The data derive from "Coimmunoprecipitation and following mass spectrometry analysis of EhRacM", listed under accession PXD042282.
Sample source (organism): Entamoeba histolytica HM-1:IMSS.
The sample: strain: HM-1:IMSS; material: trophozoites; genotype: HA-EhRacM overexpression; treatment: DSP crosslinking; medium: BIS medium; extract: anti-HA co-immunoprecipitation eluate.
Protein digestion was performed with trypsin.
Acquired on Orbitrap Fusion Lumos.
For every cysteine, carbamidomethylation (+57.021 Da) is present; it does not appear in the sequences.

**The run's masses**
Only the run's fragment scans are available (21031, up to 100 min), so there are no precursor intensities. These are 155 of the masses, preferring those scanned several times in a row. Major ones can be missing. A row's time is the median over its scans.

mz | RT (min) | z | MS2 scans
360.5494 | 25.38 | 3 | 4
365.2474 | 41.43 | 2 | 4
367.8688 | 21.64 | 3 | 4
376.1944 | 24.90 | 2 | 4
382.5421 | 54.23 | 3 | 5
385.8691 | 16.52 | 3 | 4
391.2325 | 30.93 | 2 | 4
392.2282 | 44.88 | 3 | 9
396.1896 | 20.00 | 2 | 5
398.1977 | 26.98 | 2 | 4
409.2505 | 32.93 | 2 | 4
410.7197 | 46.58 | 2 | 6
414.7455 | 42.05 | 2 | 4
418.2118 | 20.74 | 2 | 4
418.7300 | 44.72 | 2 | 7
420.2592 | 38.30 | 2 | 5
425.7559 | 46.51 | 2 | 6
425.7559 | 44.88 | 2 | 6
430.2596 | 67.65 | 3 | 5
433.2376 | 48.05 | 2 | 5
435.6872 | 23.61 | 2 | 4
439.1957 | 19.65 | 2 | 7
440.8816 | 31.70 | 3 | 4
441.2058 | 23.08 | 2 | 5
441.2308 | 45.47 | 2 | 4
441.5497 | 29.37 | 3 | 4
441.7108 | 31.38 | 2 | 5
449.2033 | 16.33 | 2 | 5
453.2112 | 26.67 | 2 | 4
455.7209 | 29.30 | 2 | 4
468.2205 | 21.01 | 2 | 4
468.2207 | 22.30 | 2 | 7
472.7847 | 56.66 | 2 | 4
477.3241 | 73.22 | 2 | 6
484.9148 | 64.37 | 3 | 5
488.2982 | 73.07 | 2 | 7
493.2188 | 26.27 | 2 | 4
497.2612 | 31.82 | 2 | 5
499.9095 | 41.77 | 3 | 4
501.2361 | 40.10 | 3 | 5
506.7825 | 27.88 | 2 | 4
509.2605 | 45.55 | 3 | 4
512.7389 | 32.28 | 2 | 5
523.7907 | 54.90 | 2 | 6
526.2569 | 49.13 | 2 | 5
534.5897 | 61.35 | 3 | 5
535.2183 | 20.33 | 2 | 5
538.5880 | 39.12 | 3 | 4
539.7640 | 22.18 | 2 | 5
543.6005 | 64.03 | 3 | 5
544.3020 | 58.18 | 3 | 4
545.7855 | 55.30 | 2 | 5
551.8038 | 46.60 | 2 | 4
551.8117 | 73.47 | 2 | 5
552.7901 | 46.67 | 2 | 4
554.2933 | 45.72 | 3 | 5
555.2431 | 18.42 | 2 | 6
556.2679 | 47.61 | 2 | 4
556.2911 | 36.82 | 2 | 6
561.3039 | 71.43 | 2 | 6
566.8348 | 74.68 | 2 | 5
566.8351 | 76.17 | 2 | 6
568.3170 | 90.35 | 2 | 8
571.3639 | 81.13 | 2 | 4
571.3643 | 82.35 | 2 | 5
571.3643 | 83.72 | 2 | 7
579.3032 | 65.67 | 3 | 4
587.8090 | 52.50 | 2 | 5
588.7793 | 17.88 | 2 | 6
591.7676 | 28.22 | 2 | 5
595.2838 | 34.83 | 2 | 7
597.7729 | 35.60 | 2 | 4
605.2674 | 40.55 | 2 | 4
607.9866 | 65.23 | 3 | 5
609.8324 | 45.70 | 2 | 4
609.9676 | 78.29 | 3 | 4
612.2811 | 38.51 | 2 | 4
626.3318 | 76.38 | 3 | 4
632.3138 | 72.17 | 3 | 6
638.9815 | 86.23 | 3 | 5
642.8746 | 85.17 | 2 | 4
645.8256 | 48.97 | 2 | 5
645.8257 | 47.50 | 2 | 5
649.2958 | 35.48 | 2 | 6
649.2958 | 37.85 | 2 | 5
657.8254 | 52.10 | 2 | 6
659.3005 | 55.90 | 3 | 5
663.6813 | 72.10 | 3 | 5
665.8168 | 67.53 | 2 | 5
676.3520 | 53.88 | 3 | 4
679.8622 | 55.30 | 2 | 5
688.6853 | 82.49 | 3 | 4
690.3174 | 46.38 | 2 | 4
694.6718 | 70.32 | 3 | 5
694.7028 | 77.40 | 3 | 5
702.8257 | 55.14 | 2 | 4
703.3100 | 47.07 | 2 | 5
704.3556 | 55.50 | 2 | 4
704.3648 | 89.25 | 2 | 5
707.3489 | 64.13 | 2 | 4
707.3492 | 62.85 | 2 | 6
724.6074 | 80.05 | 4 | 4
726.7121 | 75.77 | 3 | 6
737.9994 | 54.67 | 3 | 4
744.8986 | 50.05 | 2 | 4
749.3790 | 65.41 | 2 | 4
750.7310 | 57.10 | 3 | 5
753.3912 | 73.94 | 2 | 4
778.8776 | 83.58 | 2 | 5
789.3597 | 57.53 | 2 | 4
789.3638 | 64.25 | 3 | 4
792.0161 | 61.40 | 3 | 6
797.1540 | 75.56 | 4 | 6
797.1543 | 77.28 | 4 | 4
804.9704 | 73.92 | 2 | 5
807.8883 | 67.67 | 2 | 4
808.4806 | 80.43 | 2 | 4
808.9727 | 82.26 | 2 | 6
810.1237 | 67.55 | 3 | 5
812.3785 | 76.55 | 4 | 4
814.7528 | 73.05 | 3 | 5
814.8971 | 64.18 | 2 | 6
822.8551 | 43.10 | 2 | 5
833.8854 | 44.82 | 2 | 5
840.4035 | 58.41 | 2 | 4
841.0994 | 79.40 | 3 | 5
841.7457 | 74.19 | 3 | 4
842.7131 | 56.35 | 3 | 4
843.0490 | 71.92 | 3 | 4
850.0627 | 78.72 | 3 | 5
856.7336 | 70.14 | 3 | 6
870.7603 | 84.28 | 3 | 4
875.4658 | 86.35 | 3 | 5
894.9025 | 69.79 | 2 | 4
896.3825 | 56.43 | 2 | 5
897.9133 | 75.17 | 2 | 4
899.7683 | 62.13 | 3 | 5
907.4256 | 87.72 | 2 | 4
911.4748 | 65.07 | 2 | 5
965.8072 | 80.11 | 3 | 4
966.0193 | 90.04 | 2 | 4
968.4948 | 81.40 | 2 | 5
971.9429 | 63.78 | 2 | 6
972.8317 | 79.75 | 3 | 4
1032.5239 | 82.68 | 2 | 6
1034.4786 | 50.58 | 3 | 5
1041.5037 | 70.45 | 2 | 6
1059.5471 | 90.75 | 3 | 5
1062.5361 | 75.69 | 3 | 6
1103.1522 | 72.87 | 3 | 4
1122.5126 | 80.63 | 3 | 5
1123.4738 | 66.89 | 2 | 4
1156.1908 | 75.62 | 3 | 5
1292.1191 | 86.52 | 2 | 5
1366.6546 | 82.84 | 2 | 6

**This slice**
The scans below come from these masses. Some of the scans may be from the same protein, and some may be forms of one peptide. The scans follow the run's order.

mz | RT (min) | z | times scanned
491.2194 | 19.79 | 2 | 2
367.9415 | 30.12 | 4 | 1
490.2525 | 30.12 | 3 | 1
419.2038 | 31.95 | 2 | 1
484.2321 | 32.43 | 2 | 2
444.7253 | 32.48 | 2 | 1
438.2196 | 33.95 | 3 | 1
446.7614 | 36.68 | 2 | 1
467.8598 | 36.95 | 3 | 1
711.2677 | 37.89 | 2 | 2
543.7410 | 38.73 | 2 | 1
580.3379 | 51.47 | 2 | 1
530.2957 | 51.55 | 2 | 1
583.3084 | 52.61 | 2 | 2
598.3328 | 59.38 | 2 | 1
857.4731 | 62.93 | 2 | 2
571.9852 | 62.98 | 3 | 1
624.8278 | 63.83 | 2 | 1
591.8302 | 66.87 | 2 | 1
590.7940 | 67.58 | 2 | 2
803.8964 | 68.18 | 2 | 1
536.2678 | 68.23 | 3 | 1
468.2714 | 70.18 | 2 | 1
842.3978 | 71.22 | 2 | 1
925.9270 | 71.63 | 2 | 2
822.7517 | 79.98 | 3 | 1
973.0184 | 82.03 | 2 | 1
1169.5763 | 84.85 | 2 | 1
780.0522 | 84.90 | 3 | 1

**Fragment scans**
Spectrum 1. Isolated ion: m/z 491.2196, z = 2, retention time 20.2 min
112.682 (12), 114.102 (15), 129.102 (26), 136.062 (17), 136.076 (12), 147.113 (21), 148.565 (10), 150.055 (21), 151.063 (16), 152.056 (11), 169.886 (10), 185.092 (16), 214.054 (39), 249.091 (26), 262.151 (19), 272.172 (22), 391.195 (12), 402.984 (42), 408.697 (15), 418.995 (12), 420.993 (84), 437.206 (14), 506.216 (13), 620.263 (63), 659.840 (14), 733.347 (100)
Ion assignments: 262.151 y2, 391.195 y3, 506.216 y4, 620.263 y5, 733.347 y6, 249.091 b2, 185.092 b2-CH4SO
Call: TM[Oxidation]LNDESR (confident)

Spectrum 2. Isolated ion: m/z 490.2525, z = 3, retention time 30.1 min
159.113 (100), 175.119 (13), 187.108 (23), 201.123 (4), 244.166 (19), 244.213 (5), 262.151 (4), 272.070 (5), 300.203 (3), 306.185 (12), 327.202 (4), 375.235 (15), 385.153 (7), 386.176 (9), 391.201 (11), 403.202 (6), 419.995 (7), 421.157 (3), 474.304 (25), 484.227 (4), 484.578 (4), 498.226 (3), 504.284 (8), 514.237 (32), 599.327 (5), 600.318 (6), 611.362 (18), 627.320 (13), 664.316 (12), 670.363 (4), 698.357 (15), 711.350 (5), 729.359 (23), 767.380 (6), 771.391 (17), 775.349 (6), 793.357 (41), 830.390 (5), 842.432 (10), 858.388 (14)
Ion assignments: 175.119 y1, 375.235 y3, 474.304 y4, 611.362 y5, 306.185 y5^2, 771.391 y6, 842.432 y7, 386.176 b3, 514.237 b4, 627.320 b5, 698.357 b6, 858.388 b7, 498.226 b8^2, 599.327 a5, 670.363 a6, 830.390 a7, 484.578 precursor-NH3^3
Call: RNDQIACHVTVR (confident)
Another precursor seems to contribute: SVECIM[Oxidation]PK (2+, m/z 490.23): 187.108 b2, 244.166 y2, 391.201 y3, 504.284 y4, 664.316 y5, 793.357 y6

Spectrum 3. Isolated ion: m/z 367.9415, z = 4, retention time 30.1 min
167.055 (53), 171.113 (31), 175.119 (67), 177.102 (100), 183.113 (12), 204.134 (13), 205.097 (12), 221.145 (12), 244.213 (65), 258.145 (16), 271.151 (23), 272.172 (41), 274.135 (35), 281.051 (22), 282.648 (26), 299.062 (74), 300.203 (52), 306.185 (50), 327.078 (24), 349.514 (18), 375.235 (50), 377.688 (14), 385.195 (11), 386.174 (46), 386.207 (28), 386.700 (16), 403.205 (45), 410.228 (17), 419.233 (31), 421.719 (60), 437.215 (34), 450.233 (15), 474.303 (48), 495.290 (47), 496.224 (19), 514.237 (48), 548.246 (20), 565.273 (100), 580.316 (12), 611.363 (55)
Same neutral mass as scan 2, in a different charge state and at about the same time. Shared peaks include that scan's b4, y1, y3, y4, y5 and y5^2.
Ion assignments: 175.119 y1, 375.235 y3, 474.303 y4, 611.363 y5, 306.185 y5^2, 421.719 y7^2, 271.151 b2, 514.237 b4, 377.688 y6-NH3^2, 496.224 b4-H2O
Call: RNDQIACHVTVR (confident)

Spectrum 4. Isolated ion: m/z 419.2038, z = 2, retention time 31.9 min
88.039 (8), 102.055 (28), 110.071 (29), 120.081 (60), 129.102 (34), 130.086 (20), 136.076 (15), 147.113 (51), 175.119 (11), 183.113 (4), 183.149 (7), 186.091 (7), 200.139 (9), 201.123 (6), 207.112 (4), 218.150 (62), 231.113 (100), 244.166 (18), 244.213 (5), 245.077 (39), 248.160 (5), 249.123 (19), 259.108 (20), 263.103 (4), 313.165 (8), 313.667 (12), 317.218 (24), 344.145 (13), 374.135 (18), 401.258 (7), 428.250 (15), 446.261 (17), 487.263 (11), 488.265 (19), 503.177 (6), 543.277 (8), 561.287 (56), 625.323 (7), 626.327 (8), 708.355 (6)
Ion assignments: 147.113 y1, 218.150 y2, 317.218 y3, 446.261 y4, 561.287 y5, 708.355 y6, 129.102 y1-H2O, 130.086 y1-NH3, 200.139 y2-H2O, 201.123 y2-NH3, 428.250 y4-H2O, 543.277 y5-H2O, 259.108 b2-H2O, 374.135 b3-H2O, 503.177 b4-H2O, 102.055 a1, 249.123 a2, 245.077 int DE, 263.103 int FD, 344.145 int DEV, 88.039 immonium D, 120.081 immonium F
Call: EFDEVAK (confident)

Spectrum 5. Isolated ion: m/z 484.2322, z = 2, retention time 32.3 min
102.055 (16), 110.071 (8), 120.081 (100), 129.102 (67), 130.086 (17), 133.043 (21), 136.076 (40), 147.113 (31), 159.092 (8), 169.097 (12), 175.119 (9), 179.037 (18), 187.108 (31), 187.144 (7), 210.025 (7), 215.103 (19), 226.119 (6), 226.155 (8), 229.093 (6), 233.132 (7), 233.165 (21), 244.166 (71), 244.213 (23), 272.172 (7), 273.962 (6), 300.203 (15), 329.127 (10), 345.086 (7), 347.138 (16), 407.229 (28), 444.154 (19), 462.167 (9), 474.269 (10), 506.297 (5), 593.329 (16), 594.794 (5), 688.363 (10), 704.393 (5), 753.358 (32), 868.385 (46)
Ion assignments: 147.113 y1, 244.166 y2, 407.229 y3, 506.297 y4, 593.329 y5, 753.358 y6, 868.385 y7, 215.103 b2, 462.167 b4, 129.102 y1-H2O, 130.086 y1-NH3, 226.155 y2-H2O, 444.154 b4-H2O, 187.108 a2, 347.138 a3, 133.043 immonium C(cam), 136.076 immonium Y
Call: VDCSVYPK (confident)

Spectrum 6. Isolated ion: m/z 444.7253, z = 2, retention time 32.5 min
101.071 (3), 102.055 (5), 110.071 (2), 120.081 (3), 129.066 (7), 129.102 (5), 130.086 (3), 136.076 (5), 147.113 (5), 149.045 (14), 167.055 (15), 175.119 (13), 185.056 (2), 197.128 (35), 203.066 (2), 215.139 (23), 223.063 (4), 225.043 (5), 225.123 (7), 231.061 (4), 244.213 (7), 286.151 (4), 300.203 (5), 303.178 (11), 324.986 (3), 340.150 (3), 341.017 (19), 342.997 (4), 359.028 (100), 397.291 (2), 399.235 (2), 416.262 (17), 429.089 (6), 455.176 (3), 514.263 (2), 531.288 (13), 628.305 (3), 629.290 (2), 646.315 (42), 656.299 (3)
Ion assignments: 175.119 y1, 303.178 y2, 416.262 y3, 531.288 y4, 646.315 y5, 286.151 y2-NH3, 399.235 y3-NH3, 514.263 y4-NH3, 628.305 y5-H2O, 629.290 y5-NH3, 225.123 b2-H2O, 340.150 b3-H2O, 455.176 b4-H2O, 102.055 a1, 215.139 a2, 101.071 immonium Q
Call: EIDDLQR (confident)

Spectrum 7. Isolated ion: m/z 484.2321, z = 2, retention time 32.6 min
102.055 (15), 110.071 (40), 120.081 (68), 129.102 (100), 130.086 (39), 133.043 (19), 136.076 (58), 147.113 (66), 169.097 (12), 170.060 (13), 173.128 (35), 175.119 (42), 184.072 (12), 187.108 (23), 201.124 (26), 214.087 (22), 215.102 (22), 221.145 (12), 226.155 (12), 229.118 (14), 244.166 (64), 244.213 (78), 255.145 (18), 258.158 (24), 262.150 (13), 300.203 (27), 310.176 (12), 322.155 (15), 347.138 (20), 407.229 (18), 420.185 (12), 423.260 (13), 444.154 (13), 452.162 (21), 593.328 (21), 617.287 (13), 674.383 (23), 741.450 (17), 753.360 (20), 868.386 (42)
Same precursor as scan 5 and at about the same time. The peaks in common include scan 5's b2, y1, y2, y3, y5, y6 and y7.
Ion assignments: 147.113 y1, 244.166 y2, 407.229 y3, 593.328 y5, 753.360 y6, 868.386 y7, 215.102 b2, 129.102 y1-H2O, 130.086 y1-NH3, 226.155 y2-H2O, 444.154 b4-H2O, 187.108 a2, 347.138 a3, 133.043 immonium C(cam), 136.076 immonium Y
Call: VDCSVYPK (confident)

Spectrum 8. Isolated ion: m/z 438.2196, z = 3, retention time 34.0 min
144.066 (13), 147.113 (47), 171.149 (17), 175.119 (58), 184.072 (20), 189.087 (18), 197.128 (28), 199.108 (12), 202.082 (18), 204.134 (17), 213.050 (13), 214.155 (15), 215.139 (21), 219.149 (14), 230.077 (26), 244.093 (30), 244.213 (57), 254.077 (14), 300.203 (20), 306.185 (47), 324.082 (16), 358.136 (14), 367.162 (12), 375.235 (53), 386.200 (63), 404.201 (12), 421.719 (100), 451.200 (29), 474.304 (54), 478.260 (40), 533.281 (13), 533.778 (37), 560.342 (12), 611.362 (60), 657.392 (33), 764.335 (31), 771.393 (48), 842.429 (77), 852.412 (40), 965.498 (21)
Relative to scan 2, the neutral mass is about 156.10 Da lighter. The peaks in common include that scan's y1, y3, y4, y5, y5^2, y6 and y7. Shifted by that mass: that scan's b3 to 230.077 (b2 here), b4 to 358.136 (b3 here).
Ion assignments: 175.119 y1, 375.235 y3, 474.304 y4, 611.362 y5, 306.185 y5^2, 771.393 y6, 386.200 y6^2, 842.429 y7, 421.719 y7^2, 478.260 y8^2, 230.077 b2, 358.136 b3, 533.281 y9-H2O^2, 533.778 y9-NH3^2, 213.050 b2-NH3, 202.082 a2, 244.093 int DQ
Call: NDQIACHVTVR (confident)

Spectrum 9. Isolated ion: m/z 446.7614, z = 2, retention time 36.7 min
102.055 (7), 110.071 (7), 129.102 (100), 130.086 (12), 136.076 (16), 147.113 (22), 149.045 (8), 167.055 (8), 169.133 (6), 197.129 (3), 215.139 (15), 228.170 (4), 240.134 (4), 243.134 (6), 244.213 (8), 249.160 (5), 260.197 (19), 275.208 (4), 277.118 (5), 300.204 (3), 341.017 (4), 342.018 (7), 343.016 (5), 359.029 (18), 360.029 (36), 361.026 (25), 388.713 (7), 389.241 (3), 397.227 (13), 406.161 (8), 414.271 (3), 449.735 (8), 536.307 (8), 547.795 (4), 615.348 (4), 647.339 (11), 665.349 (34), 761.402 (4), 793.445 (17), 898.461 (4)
Ion assignments: 147.113 y1, 260.197 y2, 389.241 y3, 536.307 y4, 665.349 y5, 793.445 y6, 397.227 y6^2, 228.170 b2, 129.102 y1-H2O, 130.086 y1-NH3, 647.339 y5-H2O, 388.713 y6-NH3^2, 406.161 int EFE, 102.055 immonium E
Call: VKEFELK (confident)

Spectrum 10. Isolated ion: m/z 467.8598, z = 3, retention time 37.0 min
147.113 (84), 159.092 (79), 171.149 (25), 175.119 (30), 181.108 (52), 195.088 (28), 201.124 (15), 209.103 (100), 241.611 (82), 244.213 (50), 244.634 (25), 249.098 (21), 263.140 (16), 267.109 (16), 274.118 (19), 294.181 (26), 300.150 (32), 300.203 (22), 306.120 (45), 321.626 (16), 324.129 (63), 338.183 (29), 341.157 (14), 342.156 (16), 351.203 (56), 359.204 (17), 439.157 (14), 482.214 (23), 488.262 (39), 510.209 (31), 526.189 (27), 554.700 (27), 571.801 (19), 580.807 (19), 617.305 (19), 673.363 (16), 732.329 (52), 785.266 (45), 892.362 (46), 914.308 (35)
Ion assignments: 147.113 y1, 294.181 y2, 351.203 y3, 488.262 y4, 244.634 y4^2, 617.305 y5, 732.329 y6, 892.362 y7, 209.103 b2, 324.129 b3, 510.209 b4, 785.266 b6, 914.308 b7, 526.189 b8^2, 554.700 b9^2, 300.150 y5-H2O^2, 306.120 b3-H2O, 181.108 a2, 482.214 a4, 195.088 int HG, 249.098 int EH-H2O, 267.109 int EH, 342.156 int HGF, 439.157 int DEHG, 159.092 immonium W
Call: HADWCDEHGFK (confident)

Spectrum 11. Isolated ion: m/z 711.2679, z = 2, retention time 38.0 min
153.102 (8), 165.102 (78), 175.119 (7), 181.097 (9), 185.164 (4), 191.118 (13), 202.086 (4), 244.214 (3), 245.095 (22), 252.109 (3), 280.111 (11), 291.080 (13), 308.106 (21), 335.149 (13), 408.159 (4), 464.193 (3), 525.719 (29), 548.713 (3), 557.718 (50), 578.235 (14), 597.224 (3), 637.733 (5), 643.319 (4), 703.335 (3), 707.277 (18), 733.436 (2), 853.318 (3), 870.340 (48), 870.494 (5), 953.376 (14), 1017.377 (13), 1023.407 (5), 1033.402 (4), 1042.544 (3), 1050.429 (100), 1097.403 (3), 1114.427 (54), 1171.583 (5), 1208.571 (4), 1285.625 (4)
Ion assignments: 175.119 y1, 335.149 y2, 464.193 y3, 578.235 y4, 707.277 y5, 870.340 y6, 1017.377 y7, 1114.427 y8, 557.718 y8^2, 637.733 y9^2, 308.106 b2, 853.318 y6-NH3, 953.376 y7-CH4SO, 1050.429 y8-CH4SO, 1097.403 y8-NH3, 525.719 y8-CH4SO^2, 548.713 y8-H2O^2, 280.111 a2, 245.095 int PM[Oxidation], 408.159 int PM[Oxidation]Y
Call: FCPM[Oxidation]YENECR (confident)

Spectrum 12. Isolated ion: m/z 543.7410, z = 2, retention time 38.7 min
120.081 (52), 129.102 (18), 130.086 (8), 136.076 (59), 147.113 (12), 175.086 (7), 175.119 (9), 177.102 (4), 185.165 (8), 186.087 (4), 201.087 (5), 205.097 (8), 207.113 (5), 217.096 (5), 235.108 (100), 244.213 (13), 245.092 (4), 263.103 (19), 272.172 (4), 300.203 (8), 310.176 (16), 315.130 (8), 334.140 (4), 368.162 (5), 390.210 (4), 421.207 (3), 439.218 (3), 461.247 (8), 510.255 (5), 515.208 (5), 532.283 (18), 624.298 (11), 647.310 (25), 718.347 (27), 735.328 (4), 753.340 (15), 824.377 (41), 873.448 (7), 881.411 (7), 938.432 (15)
Ion assignments: 147.113 y1, 310.176 y2, 439.218 y3, 510.255 y4, 624.298 y5, 753.340 y6, 824.377 y7, 263.103 b2, 334.140 b3, 129.102 y1-H2O, 130.086 y1-NH3, 421.207 y3-H2O, 735.328 y6-H2O, 245.092 b2-H2O, 235.108 a2, 186.087 int NA, 201.087 int AE, 315.130 int AEN, 120.081 immonium F, 136.076 immonium Y
Call: DFAENAEYK (confident)

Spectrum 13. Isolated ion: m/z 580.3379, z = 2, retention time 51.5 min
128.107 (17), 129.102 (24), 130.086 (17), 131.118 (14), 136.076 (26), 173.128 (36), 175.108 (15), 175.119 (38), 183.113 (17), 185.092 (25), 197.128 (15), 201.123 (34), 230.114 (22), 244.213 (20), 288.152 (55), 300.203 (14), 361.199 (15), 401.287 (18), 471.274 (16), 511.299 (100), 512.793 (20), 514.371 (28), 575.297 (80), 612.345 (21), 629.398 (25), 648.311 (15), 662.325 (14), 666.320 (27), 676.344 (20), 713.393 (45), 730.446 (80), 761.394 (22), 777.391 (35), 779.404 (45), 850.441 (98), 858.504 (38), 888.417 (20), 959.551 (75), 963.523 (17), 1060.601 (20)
Ion assignments: 175.119 y1, 401.287 y3, 514.371 y4, 629.398 y5, 730.446 y6, 858.504 y7, 959.551 y8, 1060.601 y9, 201.123 b2, 471.274 y8-H2O^2, 183.113 b2-H2O, 173.128 a2
Call: VTTQTDILIR (confident)

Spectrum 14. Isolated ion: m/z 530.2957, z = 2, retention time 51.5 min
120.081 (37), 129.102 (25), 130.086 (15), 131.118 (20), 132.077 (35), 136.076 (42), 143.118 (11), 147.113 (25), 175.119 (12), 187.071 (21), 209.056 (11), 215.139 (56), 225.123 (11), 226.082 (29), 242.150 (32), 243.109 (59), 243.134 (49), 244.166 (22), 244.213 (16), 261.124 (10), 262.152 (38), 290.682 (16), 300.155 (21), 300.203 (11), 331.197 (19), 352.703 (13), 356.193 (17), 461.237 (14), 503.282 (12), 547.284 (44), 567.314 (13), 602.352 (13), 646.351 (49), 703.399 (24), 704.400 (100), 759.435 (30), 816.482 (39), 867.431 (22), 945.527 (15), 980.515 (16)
Ion assignments: 147.113 y1, 244.166 y2, 331.197 y3, 704.400 y6, 352.703 y6^2, 243.109 b2, 356.193 b3, 129.102 y1-H2O, 130.086 y1-NH3, 226.082 b2-NH3, 461.237 int PYLS, 136.076 immonium Y
Call: NQLPYLSPK (confident)
Another precursor seems to contribute: IELTVEQVK (2+, m/z 529.81): 243.134 b2, 503.282 y4, 602.352 y5, 703.399 y6, 816.482 y7, 945.527 y8

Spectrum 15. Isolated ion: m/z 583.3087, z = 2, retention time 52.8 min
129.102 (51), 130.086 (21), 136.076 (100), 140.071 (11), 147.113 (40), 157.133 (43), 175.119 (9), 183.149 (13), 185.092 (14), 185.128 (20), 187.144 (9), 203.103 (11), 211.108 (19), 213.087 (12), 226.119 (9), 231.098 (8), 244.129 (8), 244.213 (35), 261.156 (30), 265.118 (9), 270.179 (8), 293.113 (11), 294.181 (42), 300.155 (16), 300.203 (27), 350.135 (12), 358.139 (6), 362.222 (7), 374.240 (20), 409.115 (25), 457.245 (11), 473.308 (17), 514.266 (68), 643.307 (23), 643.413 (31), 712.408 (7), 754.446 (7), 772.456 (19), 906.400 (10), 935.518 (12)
Ion assignments: 147.113 y1, 261.156 y2, 374.240 y3, 473.308 y4, 643.413 y6, 772.456 y7, 935.518 y8, 231.098 b2, 129.102 y1-H2O, 130.086 y1-NH3, 244.129 y2-NH3, 754.446 y7-H2O, 213.087 b2-H2O, 203.103 a2, 270.179 int GIV, 300.155 int EGI, 350.135 int YEG, 136.076 immonium Y
Call: ETYEGIVLNK (confident)

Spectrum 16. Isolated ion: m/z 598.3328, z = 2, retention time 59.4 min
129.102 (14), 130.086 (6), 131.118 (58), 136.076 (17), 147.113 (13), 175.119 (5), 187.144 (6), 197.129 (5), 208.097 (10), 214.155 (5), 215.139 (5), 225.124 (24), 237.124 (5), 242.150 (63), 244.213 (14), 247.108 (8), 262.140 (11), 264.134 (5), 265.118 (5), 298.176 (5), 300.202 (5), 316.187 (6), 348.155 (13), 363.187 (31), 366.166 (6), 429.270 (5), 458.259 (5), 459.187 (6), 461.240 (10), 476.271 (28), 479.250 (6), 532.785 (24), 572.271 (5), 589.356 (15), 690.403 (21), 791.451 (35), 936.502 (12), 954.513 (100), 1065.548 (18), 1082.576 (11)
Ion assignments: 147.113 y1, 262.140 y2, 363.187 y3, 476.271 y4, 589.356 y5, 690.403 y6, 791.451 y7, 954.513 y8, 1082.576 y9, 242.150 b2, 129.102 y1-H2O, 130.086 y1-NH3, 458.259 y4-H2O, 936.502 y8-H2O, 1065.548 y9-NH3, 532.785 y9-H2O^2, 225.124 b2-NH3, 214.155 a2, 187.144 int TL-CO, 197.129 int TL-H2O, 215.139 int TL, 237.124 int YT-CO, 247.108 int YT-H2O, 265.118 int YT, 298.176 int TTL-H2O, 316.187 int TTL, 348.155 int YTT-H2O, 366.166 int YTT, 429.270 int TTLL, 479.250 int YTTL, 136.076 immonium Y
Call: IQYTTLLTDK (confident)

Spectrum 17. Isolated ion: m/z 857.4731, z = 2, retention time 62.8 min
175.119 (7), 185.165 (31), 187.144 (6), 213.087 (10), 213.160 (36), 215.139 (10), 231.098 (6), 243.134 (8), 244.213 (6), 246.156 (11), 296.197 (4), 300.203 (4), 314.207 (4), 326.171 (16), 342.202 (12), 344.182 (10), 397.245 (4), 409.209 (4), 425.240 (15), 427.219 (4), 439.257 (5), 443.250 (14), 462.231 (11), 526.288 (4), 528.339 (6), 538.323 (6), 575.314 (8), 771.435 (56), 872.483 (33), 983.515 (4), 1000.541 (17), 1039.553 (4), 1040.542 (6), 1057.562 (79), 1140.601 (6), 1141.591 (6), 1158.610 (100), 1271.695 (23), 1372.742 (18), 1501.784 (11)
Ion assignments: 175.119 y1, 246.156 y2, 462.231 y4, 575.314 y5, 771.435 y7, 872.483 y8, 1000.541 y9, 1057.562 y10, 1158.610 y11, 1271.695 y12, 1372.742 y13, 1501.784 y14, 213.160 b2, 342.202 b3, 443.250 b4, 983.515 y9-NH3, 1039.553 y10-H2O, 1140.601 y11-H2O, 1141.591 y11-NH3, 425.240 b4-H2O, 538.323 b5-H2O, 185.165 a2, 314.207 a3, 187.144 int TL-CO, 213.087 int ET-H2O, 215.139 int TL, 231.098 int ET, 243.134 int LE, 326.171 int LET-H2O, 344.182 int LET, 397.245 int PVLS, 526.288 int PVLSE
Call: VLETLTGQTPVLSEAR (confident)

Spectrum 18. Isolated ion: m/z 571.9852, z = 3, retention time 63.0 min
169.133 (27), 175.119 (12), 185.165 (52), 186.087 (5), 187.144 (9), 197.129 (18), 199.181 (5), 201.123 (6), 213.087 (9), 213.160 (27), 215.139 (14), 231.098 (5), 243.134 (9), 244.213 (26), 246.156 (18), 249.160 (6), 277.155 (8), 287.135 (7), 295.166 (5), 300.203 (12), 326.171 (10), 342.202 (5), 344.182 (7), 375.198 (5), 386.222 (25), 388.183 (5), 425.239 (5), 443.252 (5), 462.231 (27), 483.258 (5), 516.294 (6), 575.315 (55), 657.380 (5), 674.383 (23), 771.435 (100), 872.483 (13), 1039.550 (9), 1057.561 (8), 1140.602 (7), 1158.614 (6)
Same neutral mass as scan 17, in a different charge state and at about the same time. Shared peaks include scan 17's y1, y2, y4, y5, y7, y8, y10 and y11.
Ion assignments: 175.119 y1, 246.156 y2, 375.198 y3, 462.231 y4, 575.315 y5, 674.383 y6, 771.435 y7, 386.222 y7^2, 872.483 y8, 1057.561 y10, 1158.614 y11, 213.160 b2, 342.202 b3, 443.252 b4, 657.380 b6, 1039.550 y10-H2O, 1140.602 y11-H2O, 425.239 b4-H2O, 185.165 a2, 169.133 int PV-CO, 186.087 int GQ, 187.144 int TL-CO, 197.129 int PV, 201.123 int LS, 213.087 int ET-H2O, 215.139 int TL, 231.098 int ET, 243.134 int LE, 287.135 int TGQ, 326.171 int LET-H2O, 344.182 int LET, 388.183 int TGQT
Call: VLETLTGQTPVLSEAR (confident)

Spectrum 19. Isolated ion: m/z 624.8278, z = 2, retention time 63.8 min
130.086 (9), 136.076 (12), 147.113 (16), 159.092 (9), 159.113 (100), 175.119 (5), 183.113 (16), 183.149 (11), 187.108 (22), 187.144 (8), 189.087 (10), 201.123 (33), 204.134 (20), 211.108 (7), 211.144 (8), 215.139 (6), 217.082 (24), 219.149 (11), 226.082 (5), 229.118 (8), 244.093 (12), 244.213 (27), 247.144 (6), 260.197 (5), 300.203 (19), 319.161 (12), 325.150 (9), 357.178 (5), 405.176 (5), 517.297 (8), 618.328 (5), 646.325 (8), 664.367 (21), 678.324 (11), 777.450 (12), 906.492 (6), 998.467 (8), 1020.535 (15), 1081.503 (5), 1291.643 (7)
Ion assignments: 147.113 y1, 260.197 y2, 517.297 y4, 664.367 y5, 777.450 y6, 906.492 y7, 1020.535 y8, 229.118 b2, 130.086 y1-NH3, 211.108 b2-H2O, 325.150 b3-H2O, 201.123 a2, 357.178 int NEL, 405.176 int FEQ
Call: EVNELFEQIK (confident)

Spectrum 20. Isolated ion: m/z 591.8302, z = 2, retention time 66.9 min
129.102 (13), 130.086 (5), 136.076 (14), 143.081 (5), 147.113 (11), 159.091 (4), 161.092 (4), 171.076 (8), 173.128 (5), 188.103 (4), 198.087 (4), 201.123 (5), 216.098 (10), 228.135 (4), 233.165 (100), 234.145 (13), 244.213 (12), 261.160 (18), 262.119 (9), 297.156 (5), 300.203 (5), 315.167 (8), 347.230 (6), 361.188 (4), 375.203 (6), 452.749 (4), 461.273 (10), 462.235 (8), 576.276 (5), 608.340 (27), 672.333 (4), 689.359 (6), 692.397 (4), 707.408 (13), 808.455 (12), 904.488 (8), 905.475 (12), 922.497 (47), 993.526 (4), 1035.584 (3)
Ion assignments: 147.113 y1, 234.145 y2, 347.230 y3, 461.273 y4, 608.340 y5, 707.408 y6, 808.455 y7, 922.497 y8, 1035.584 y9, 261.160 b2, 375.203 b3, 129.102 y1-H2O, 130.086 y1-NH3, 904.488 y8-H2O, 905.475 y8-NH3, 452.749 y8-H2O^2, 233.165 a2, 173.128 int TV-CO, 188.103 int NT-CO, 198.087 int NT-H2O, 201.123 int TV, 216.098 int NT, 228.135 int IN, 262.119 int FN, 297.156 int NTV-H2O, 315.167 int NTV, 361.188 int VFN, 462.235 int NTVF
Call: FINTVFNISK (confident)

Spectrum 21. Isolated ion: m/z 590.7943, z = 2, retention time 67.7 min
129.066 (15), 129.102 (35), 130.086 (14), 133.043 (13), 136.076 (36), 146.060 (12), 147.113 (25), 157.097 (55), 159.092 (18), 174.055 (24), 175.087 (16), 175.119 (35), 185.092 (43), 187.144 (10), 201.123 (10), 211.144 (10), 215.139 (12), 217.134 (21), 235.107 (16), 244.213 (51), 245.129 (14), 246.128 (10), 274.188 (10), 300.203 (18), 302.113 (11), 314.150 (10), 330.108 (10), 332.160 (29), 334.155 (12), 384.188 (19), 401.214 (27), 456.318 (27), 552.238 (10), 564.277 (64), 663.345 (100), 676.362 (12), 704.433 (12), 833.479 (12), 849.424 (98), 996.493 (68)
Ion assignments: 175.119 y1, 401.214 y3, 564.277 y4, 663.345 y5, 849.424 y6, 996.493 y7, 185.092 b2, 332.160 b3, 384.188 y3-NH3, 314.150 b3-H2O, 157.097 a2, 217.134 int PF-CO, 245.129 int PF, 334.155 int FW, 136.076 immonium Y, 159.092 immonium W
Call: SPFWVYPER (confident)

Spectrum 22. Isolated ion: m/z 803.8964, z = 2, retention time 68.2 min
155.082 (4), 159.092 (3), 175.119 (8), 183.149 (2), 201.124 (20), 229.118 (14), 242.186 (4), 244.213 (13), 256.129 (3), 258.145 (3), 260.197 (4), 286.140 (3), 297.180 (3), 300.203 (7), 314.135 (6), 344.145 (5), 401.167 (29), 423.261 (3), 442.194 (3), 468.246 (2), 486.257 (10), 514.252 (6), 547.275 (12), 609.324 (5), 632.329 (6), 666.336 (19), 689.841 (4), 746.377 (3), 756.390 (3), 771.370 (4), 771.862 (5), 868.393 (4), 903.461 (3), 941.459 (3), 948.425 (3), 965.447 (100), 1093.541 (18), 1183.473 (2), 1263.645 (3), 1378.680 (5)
Ion assignments: 175.119 y1, 666.336 y5, 868.393 y7, 965.447 y8, 1093.541 y9, 547.275 y9^2, 1263.645 y11, 632.329 y11^2, 1378.680 y12, 689.841 y12^2, 746.377 y13^2, 229.118 b2, 344.145 b3, 401.167 b4, 514.252 b5, 941.459 b9, 948.425 y8-NH3, 201.124 a2, 486.257 a5, 242.186 int LK, 286.140 int IDG, 159.092 immonium W
Call: DIDGLKPSDFGTWR (confident)

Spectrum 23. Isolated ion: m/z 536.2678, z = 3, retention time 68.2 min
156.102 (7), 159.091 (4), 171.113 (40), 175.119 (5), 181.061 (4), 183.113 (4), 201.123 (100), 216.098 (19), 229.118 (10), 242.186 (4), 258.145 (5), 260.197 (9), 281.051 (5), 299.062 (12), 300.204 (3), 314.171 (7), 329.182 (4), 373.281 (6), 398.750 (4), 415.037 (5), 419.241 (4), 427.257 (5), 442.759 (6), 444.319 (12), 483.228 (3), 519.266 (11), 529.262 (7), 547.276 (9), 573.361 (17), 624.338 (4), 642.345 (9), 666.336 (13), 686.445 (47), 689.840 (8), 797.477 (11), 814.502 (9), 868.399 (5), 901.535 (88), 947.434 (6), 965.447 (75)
Same neutral mass as scan 22, in a different charge state and at about the same time. Shared peaks include scan 22's b2, y1, y5, y7, y8, y9^2 and y12^2.
Ion assignments: 175.119 y1, 519.266 y4, 666.336 y5, 868.399 y7, 965.447 y8, 483.228 y8^2, 547.276 y9^2, 689.840 y12^2, 229.118 b2, 642.345 b6, 947.434 y8-H2O, 624.338 b6-H2O, 201.123 a2, 242.186 int LK, 159.091 immonium W
Call: DIDGLKPSDFGTWR (confident)
Another precursor seems to contribute: AVSQLEALLK (2+, m/z 536.32): 171.113 b2, 258.145 b3, 260.197 y2, 373.281 y3, 444.319 y4, 573.361 y5, 686.445 y6, 814.502 y7, 901.535 y8

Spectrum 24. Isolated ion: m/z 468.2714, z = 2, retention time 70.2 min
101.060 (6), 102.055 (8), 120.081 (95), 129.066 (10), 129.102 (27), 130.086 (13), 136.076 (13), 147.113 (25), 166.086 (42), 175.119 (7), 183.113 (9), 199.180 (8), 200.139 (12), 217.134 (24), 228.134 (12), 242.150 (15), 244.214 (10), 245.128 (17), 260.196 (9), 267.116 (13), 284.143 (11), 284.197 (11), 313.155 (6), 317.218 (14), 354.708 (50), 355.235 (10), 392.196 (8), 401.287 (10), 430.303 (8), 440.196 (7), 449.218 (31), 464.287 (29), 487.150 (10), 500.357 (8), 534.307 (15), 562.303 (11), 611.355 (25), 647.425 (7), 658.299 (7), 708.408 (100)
Ion assignments: 147.113 y1, 260.196 y2, 317.218 y3, 464.287 y4, 611.355 y5, 708.408 y6, 354.708 y6^2, 129.066 b2, 228.134 b3, 129.102 y1-H2O, 130.086 y1-NH3, 200.139 a3, 217.134 int PF-CO, 245.128 int PF, 392.196 int PFF, 449.218 int PFFG, 562.303 int PFFGI, 120.081 immonium F
Call: AGVPFFGIK (confident)

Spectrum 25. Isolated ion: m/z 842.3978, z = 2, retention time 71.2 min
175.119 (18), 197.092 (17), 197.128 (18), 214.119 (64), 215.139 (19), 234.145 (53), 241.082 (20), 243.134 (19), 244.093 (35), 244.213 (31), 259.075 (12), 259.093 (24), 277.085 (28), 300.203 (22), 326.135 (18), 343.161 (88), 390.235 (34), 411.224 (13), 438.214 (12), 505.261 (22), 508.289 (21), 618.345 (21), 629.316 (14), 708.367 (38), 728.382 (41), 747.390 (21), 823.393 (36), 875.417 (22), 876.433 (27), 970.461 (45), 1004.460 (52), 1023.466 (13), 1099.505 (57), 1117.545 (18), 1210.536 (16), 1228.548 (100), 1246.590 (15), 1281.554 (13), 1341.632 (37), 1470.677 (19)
Ion assignments: 175.119 y1, 508.289 y4, 708.367 y6, 823.393 y7, 970.461 y8, 1099.505 y9, 1228.548 y10, 1341.632 y11, 1470.677 y12, 214.119 b2, 343.161 b3, 1210.536 y10-H2O, 197.092 b2-NH3, 326.135 b3-NH3, 215.139 int EI-CO, 241.082 int EE-H2O, 243.134 int EI, 244.093 int NE, 259.093 int EE
Call: VNEIEEFDAESFVR (confident)

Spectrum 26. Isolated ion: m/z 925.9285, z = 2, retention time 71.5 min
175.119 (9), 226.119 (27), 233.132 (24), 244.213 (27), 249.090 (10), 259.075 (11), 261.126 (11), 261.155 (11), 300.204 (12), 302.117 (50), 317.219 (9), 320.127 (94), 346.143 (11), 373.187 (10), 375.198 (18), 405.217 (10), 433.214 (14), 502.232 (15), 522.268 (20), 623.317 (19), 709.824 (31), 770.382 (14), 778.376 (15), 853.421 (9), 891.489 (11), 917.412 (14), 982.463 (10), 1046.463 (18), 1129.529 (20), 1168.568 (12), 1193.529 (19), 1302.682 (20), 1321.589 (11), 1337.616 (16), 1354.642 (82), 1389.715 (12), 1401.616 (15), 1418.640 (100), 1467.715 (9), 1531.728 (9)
Ion assignments: 261.155 y2, 375.198 y3, 522.268 y4, 623.317 y5, 770.382 y6, 917.412 y7, 1046.463 y8, 1193.529 y9, 1321.589 y10, 1418.640 y11, 709.824 y11^2, 1531.728 y12, 320.127 b3, 433.214 b4, 853.421 y7-CH4SO, 982.463 y8-CH4SO, 1129.529 y9-CH4SO, 1354.642 y11-CH4SO, 1401.616 y11-NH3, 302.117 b3-H2O, 405.217 a4, 226.119 int PQ, 233.132 int M[Oxidation]L-CO, 249.090 int TM[Oxidation], 261.126 int M[Oxidation]L, 373.187 int PQF, 502.232 int PQFE
Call: ATM[Oxidation]LPQFEM[Oxidation]FTFNNK (confident)

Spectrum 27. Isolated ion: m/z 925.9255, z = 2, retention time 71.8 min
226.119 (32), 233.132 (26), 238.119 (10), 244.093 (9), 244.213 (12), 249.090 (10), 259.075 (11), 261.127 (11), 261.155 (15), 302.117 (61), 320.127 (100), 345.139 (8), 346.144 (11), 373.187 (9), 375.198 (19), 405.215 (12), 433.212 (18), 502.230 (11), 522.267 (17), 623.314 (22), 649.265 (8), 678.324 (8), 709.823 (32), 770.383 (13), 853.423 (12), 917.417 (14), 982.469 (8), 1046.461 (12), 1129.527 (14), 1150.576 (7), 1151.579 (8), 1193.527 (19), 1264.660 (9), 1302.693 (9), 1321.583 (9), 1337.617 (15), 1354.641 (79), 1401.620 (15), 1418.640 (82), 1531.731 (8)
The same precursor as scan 26 and at about the same time. Shared peaks include that scan's y6, y7, y8, y9, y10, y11, y11^2 and y12.
Ion assignments: 261.155 y2, 375.198 y3, 522.267 y4, 623.314 y5, 770.383 y6, 917.417 y7, 1046.461 y8, 1193.527 y9, 1321.583 y10, 1418.640 y11, 709.823 y11^2, 1531.731 y12, 320.127 b3, 433.212 b4, 853.423 y7-CH4SO, 982.469 y8-CH4SO, 1129.527 y9-CH4SO, 1354.641 y11-CH4SO, 1401.620 y11-NH3, 302.117 b3-H2O, 405.215 a4, 226.119 int PQ, 233.132 int M[Oxidation]L-CO, 249.090 int TM[Oxidation], 261.127 int M[Oxidation]L, 373.187 int PQF, 502.230 int PQFE, 649.265 int PQFEM[Oxidation]
Call: ATM[Oxidation]LPQFEM[Oxidation]FTFNNK (confident)

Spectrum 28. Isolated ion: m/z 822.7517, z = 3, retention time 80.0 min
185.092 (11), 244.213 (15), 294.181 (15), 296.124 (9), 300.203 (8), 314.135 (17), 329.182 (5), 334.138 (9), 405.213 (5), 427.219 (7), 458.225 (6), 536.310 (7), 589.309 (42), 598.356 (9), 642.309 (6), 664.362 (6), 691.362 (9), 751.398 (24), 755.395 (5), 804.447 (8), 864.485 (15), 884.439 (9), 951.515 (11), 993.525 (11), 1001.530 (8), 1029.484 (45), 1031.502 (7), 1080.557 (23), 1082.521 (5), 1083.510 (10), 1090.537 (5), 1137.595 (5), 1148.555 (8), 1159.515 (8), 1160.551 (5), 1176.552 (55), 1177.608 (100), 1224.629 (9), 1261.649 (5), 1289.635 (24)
Ion assignments: 294.181 y2, 536.310 y4, 664.362 y5, 751.398 y6, 864.485 y7, 993.525 y8, 1080.557 y9, 1177.608 y10, 589.309 y10^2, 598.356 b5, 1029.484 b9, 1176.552 b10, 1289.635 b11, 405.213 y3-H2O, 1148.555 a10, 1261.649 a11, 185.092 int PS, 296.124 int PSE-H2O, 314.135 int PSE, 329.182 int ISQ, 427.219 int IPSE, 458.225 int EISQ, 642.309 int PSEISQ
Call: KIDQLNSDDFIPSEISQLEFK (confident)

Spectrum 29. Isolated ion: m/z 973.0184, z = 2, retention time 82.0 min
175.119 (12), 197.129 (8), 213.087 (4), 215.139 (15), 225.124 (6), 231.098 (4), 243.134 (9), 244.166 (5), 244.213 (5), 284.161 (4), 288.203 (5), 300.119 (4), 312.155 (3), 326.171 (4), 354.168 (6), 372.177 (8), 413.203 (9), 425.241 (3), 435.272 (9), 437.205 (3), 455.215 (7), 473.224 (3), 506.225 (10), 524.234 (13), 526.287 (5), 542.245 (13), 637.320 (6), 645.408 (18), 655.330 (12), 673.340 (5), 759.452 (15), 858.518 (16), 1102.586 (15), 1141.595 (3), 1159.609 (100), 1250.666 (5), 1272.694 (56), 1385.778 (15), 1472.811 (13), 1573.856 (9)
Ion assignments: 175.119 y1, 288.203 y2, 435.272 y3, 645.408 y5, 759.452 y6, 858.518 y7, 1102.586 y9, 1159.609 y10, 1272.694 y11, 1385.778 y12, 1472.811 y13, 1573.856 y14, 243.134 b2, 372.177 b3, 473.224 b4, 673.340 b6, 1141.595 y10-H2O, 225.124 b2-H2O, 354.168 b3-H2O, 455.215 b4-H2O, 542.245 b5-H2O, 655.330 b6-H2O, 215.139 a2, 213.087 int ET-H2O, 231.098 int ET
Call: EIETSLLGEDVNPIFIR (confident)

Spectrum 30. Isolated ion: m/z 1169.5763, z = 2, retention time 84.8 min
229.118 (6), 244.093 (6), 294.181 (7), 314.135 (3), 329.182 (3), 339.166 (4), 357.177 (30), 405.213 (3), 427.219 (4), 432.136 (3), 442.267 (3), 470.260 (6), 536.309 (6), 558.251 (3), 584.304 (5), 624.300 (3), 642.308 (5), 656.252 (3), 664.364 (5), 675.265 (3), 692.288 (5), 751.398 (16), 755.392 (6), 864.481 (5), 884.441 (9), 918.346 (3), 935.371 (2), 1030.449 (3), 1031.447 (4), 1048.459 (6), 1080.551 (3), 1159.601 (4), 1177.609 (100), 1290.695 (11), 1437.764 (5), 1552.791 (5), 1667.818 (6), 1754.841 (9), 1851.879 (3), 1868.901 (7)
Compared with scan 28, this peptide measures about 128.10 Da lighter. The peaks in common include that scan's y2, y4, y5, y6, y7, y9 and y10. Moved by the same mass: that scan's b5 to 470.260 (b4 here), b10 to 1048.459 (b9 here).
Ion assignments: 294.181 y2, 536.309 y4, 664.364 y5, 751.398 y6, 864.481 y7, 1080.551 y9, 1177.609 y10, 1290.695 y11, 1437.764 y12, 1552.791 y13, 1667.818 y14, 1754.841 y15, 1868.901 y16, 229.118 b2, 357.177 b3, 470.260 b4, 584.304 b5, 1048.459 b9, 405.213 y3-H2O, 1159.601 y10-H2O, 1851.879 y16-NH3, 339.166 b3-H2O, 1030.449 b9-H2O, 329.182 a3, 442.267 a4, 244.093 int DQ, 314.135 int PSE, 427.219 int IPSE, 432.136 int NSDD, 642.308 int PSEISQ
Call: IDQLNSDDFIPSEISQLEFK (confident)

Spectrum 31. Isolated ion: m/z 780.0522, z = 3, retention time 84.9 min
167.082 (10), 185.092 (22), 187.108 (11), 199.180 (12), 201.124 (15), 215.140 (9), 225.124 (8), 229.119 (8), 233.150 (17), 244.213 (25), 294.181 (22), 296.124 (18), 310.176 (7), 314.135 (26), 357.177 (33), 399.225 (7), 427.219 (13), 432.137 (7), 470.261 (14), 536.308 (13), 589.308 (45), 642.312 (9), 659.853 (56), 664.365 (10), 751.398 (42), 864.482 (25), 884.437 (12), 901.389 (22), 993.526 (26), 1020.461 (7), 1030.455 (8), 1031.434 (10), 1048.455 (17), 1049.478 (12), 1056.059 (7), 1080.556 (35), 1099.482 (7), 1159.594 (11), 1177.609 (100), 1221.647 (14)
Same neutral mass as scan 30, in a different charge state and at about the same time. Shared peaks include scan 30's b9, y2, y4, y5, y6, y7, y9 and y10.
Ion assignments: 294.181 y2, 536.308 y4, 664.365 y5, 751.398 y6, 864.482 y7, 993.526 y8, 1080.556 y9, 1177.609 y10, 589.308 y10^2, 229.119 b2, 357.177 b3, 470.261 b4, 901.389 b8, 1048.455 b9, 1159.594 y10-H2O, 1030.455 b9-H2O, 1031.434 b9-NH3, 201.124 a2, 1020.461 a9, 167.082 int PS-H2O, 185.092 int PS, 296.124 int PSE-H2O, 314.135 int PSE, 427.219 int IPSE, 432.137 int NSDD, 642.312 int PSEISQ
Call: IDQLNSDDFIPSEISQLEFK (confident)

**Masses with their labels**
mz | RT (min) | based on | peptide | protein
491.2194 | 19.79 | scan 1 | TM[Oxidation]LNDESR | SRP54
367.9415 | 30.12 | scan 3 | RNDQIACHVTVR | 60S ribosomal protein L11, putative (C4LZG9)
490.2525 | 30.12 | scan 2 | RNDQIACHVTVR | 60S ribosomal protein L11, putative (C4LZG9)
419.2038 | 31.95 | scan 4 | EFDEVAK | protein disulfide-isomerase (C4M1M6)
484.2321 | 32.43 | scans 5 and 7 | VDCSVYPK | protein disulfide-isomerase (C4M1M6)
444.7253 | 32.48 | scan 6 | EIDDLQR | protein disulfide-isomerase (C4M1M6)
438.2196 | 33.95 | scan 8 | NDQIACHVTVR | 60S ribosomal protein L11, putative (C4LZG9)
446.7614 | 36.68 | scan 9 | VKEFELK | 60S ribosomal protein L11, putative (C4LZG9)
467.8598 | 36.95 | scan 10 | HADWCDEHGFK | protein disulfide-isomerase (C4M1M6)
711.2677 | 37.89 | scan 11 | FCPM[Oxidation]YENECR | protein disulfide-isomerase (C4M1M6)
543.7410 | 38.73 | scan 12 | DFAENAEYK | SRP54
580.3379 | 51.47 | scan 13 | VTTQTDILIR | protein disulfide-isomerase (C4M1M6)
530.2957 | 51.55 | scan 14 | NQLPYLSPK | protein disulfide-isomerase (C4M1M6)
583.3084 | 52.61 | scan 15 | ETYEGIVLNK | 60S ribosomal protein L11, putative (C4LZG9)
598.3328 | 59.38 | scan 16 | IQYTTLLTDK | protein disulfide-isomerase (C4M1M6)
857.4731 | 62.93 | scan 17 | VLETLTGQTPVLSEAR | 60S ribosomal protein L11, putative (C4LZG9)
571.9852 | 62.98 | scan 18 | VLETLTGQTPVLSEAR | 60S ribosomal protein L11, putative (C4LZG9)
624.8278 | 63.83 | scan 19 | EVNELFEQIK | SRP54
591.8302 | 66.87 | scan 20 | FINTVFNISK | protein disulfide-isomerase (C4M1M6)
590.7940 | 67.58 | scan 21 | SPFWVYPER | protein disulfide-isomerase (C4M1M6)
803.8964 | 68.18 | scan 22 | DIDGLKPSDFGTWR | protein disulfide-isomerase (C4M1M6)
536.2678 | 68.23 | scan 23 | DIDGLKPSDFGTWR | protein disulfide-isomerase (C4M1M6)
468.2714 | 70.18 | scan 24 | AGVPFFGIK | SRP54
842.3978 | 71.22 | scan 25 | VNEIEEFDAESFVR | SRP54
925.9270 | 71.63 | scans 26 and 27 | ATM[Oxidation]LPQFEM[Oxidation]FTFNNK | protein disulfide-isomerase (C4M1M6)
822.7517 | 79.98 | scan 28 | KIDQLNSDDFIPSEISQLEFK | protein disulfide-isomerase (C4M1M6)
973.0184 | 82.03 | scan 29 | EIETSLLGEDVNPIFIR | SRP54
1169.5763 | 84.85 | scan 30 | IDQLNSDDFIPSEISQLEFK | protein disulfide-isomerase (C4M1M6)
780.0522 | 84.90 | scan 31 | IDQLNSDDFIPSEISQLEFK | protein disulfide-isomerase (C4M1M6)

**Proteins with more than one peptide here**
- Scans 1, 12, 19, 24, 25 and 29: 6 peptides of Signal recognition particle subunit SRP54 (SRP54, O15821). These scans cover residues 34-50, 155-163, 279-292, 309-317, 390-397 and 411-420 of its 487 residues.
- Scans 2, 3, 8, 9, 15, 17 and 18: 5 peptides of 60S ribosomal protein L11, putative (EHI_124300, C4LZG9). These scans cover residues 36-51, 61-72, 86-92 and 165-174 of its 174 residues.
- Scans 4, 5, 6, 7, 10, 11, 13, 14, 16, 20, 21, 22, 23, 26, 27, 28, 30 and 31: 14 peptides of protein disulfide-isomerase (EHI_133970, C4M1M6). These scans cover residues 27-46, 75-85, 116-135, 186-193, 200-223, 241-261, 291-311 and 314-329 of its 339 residues.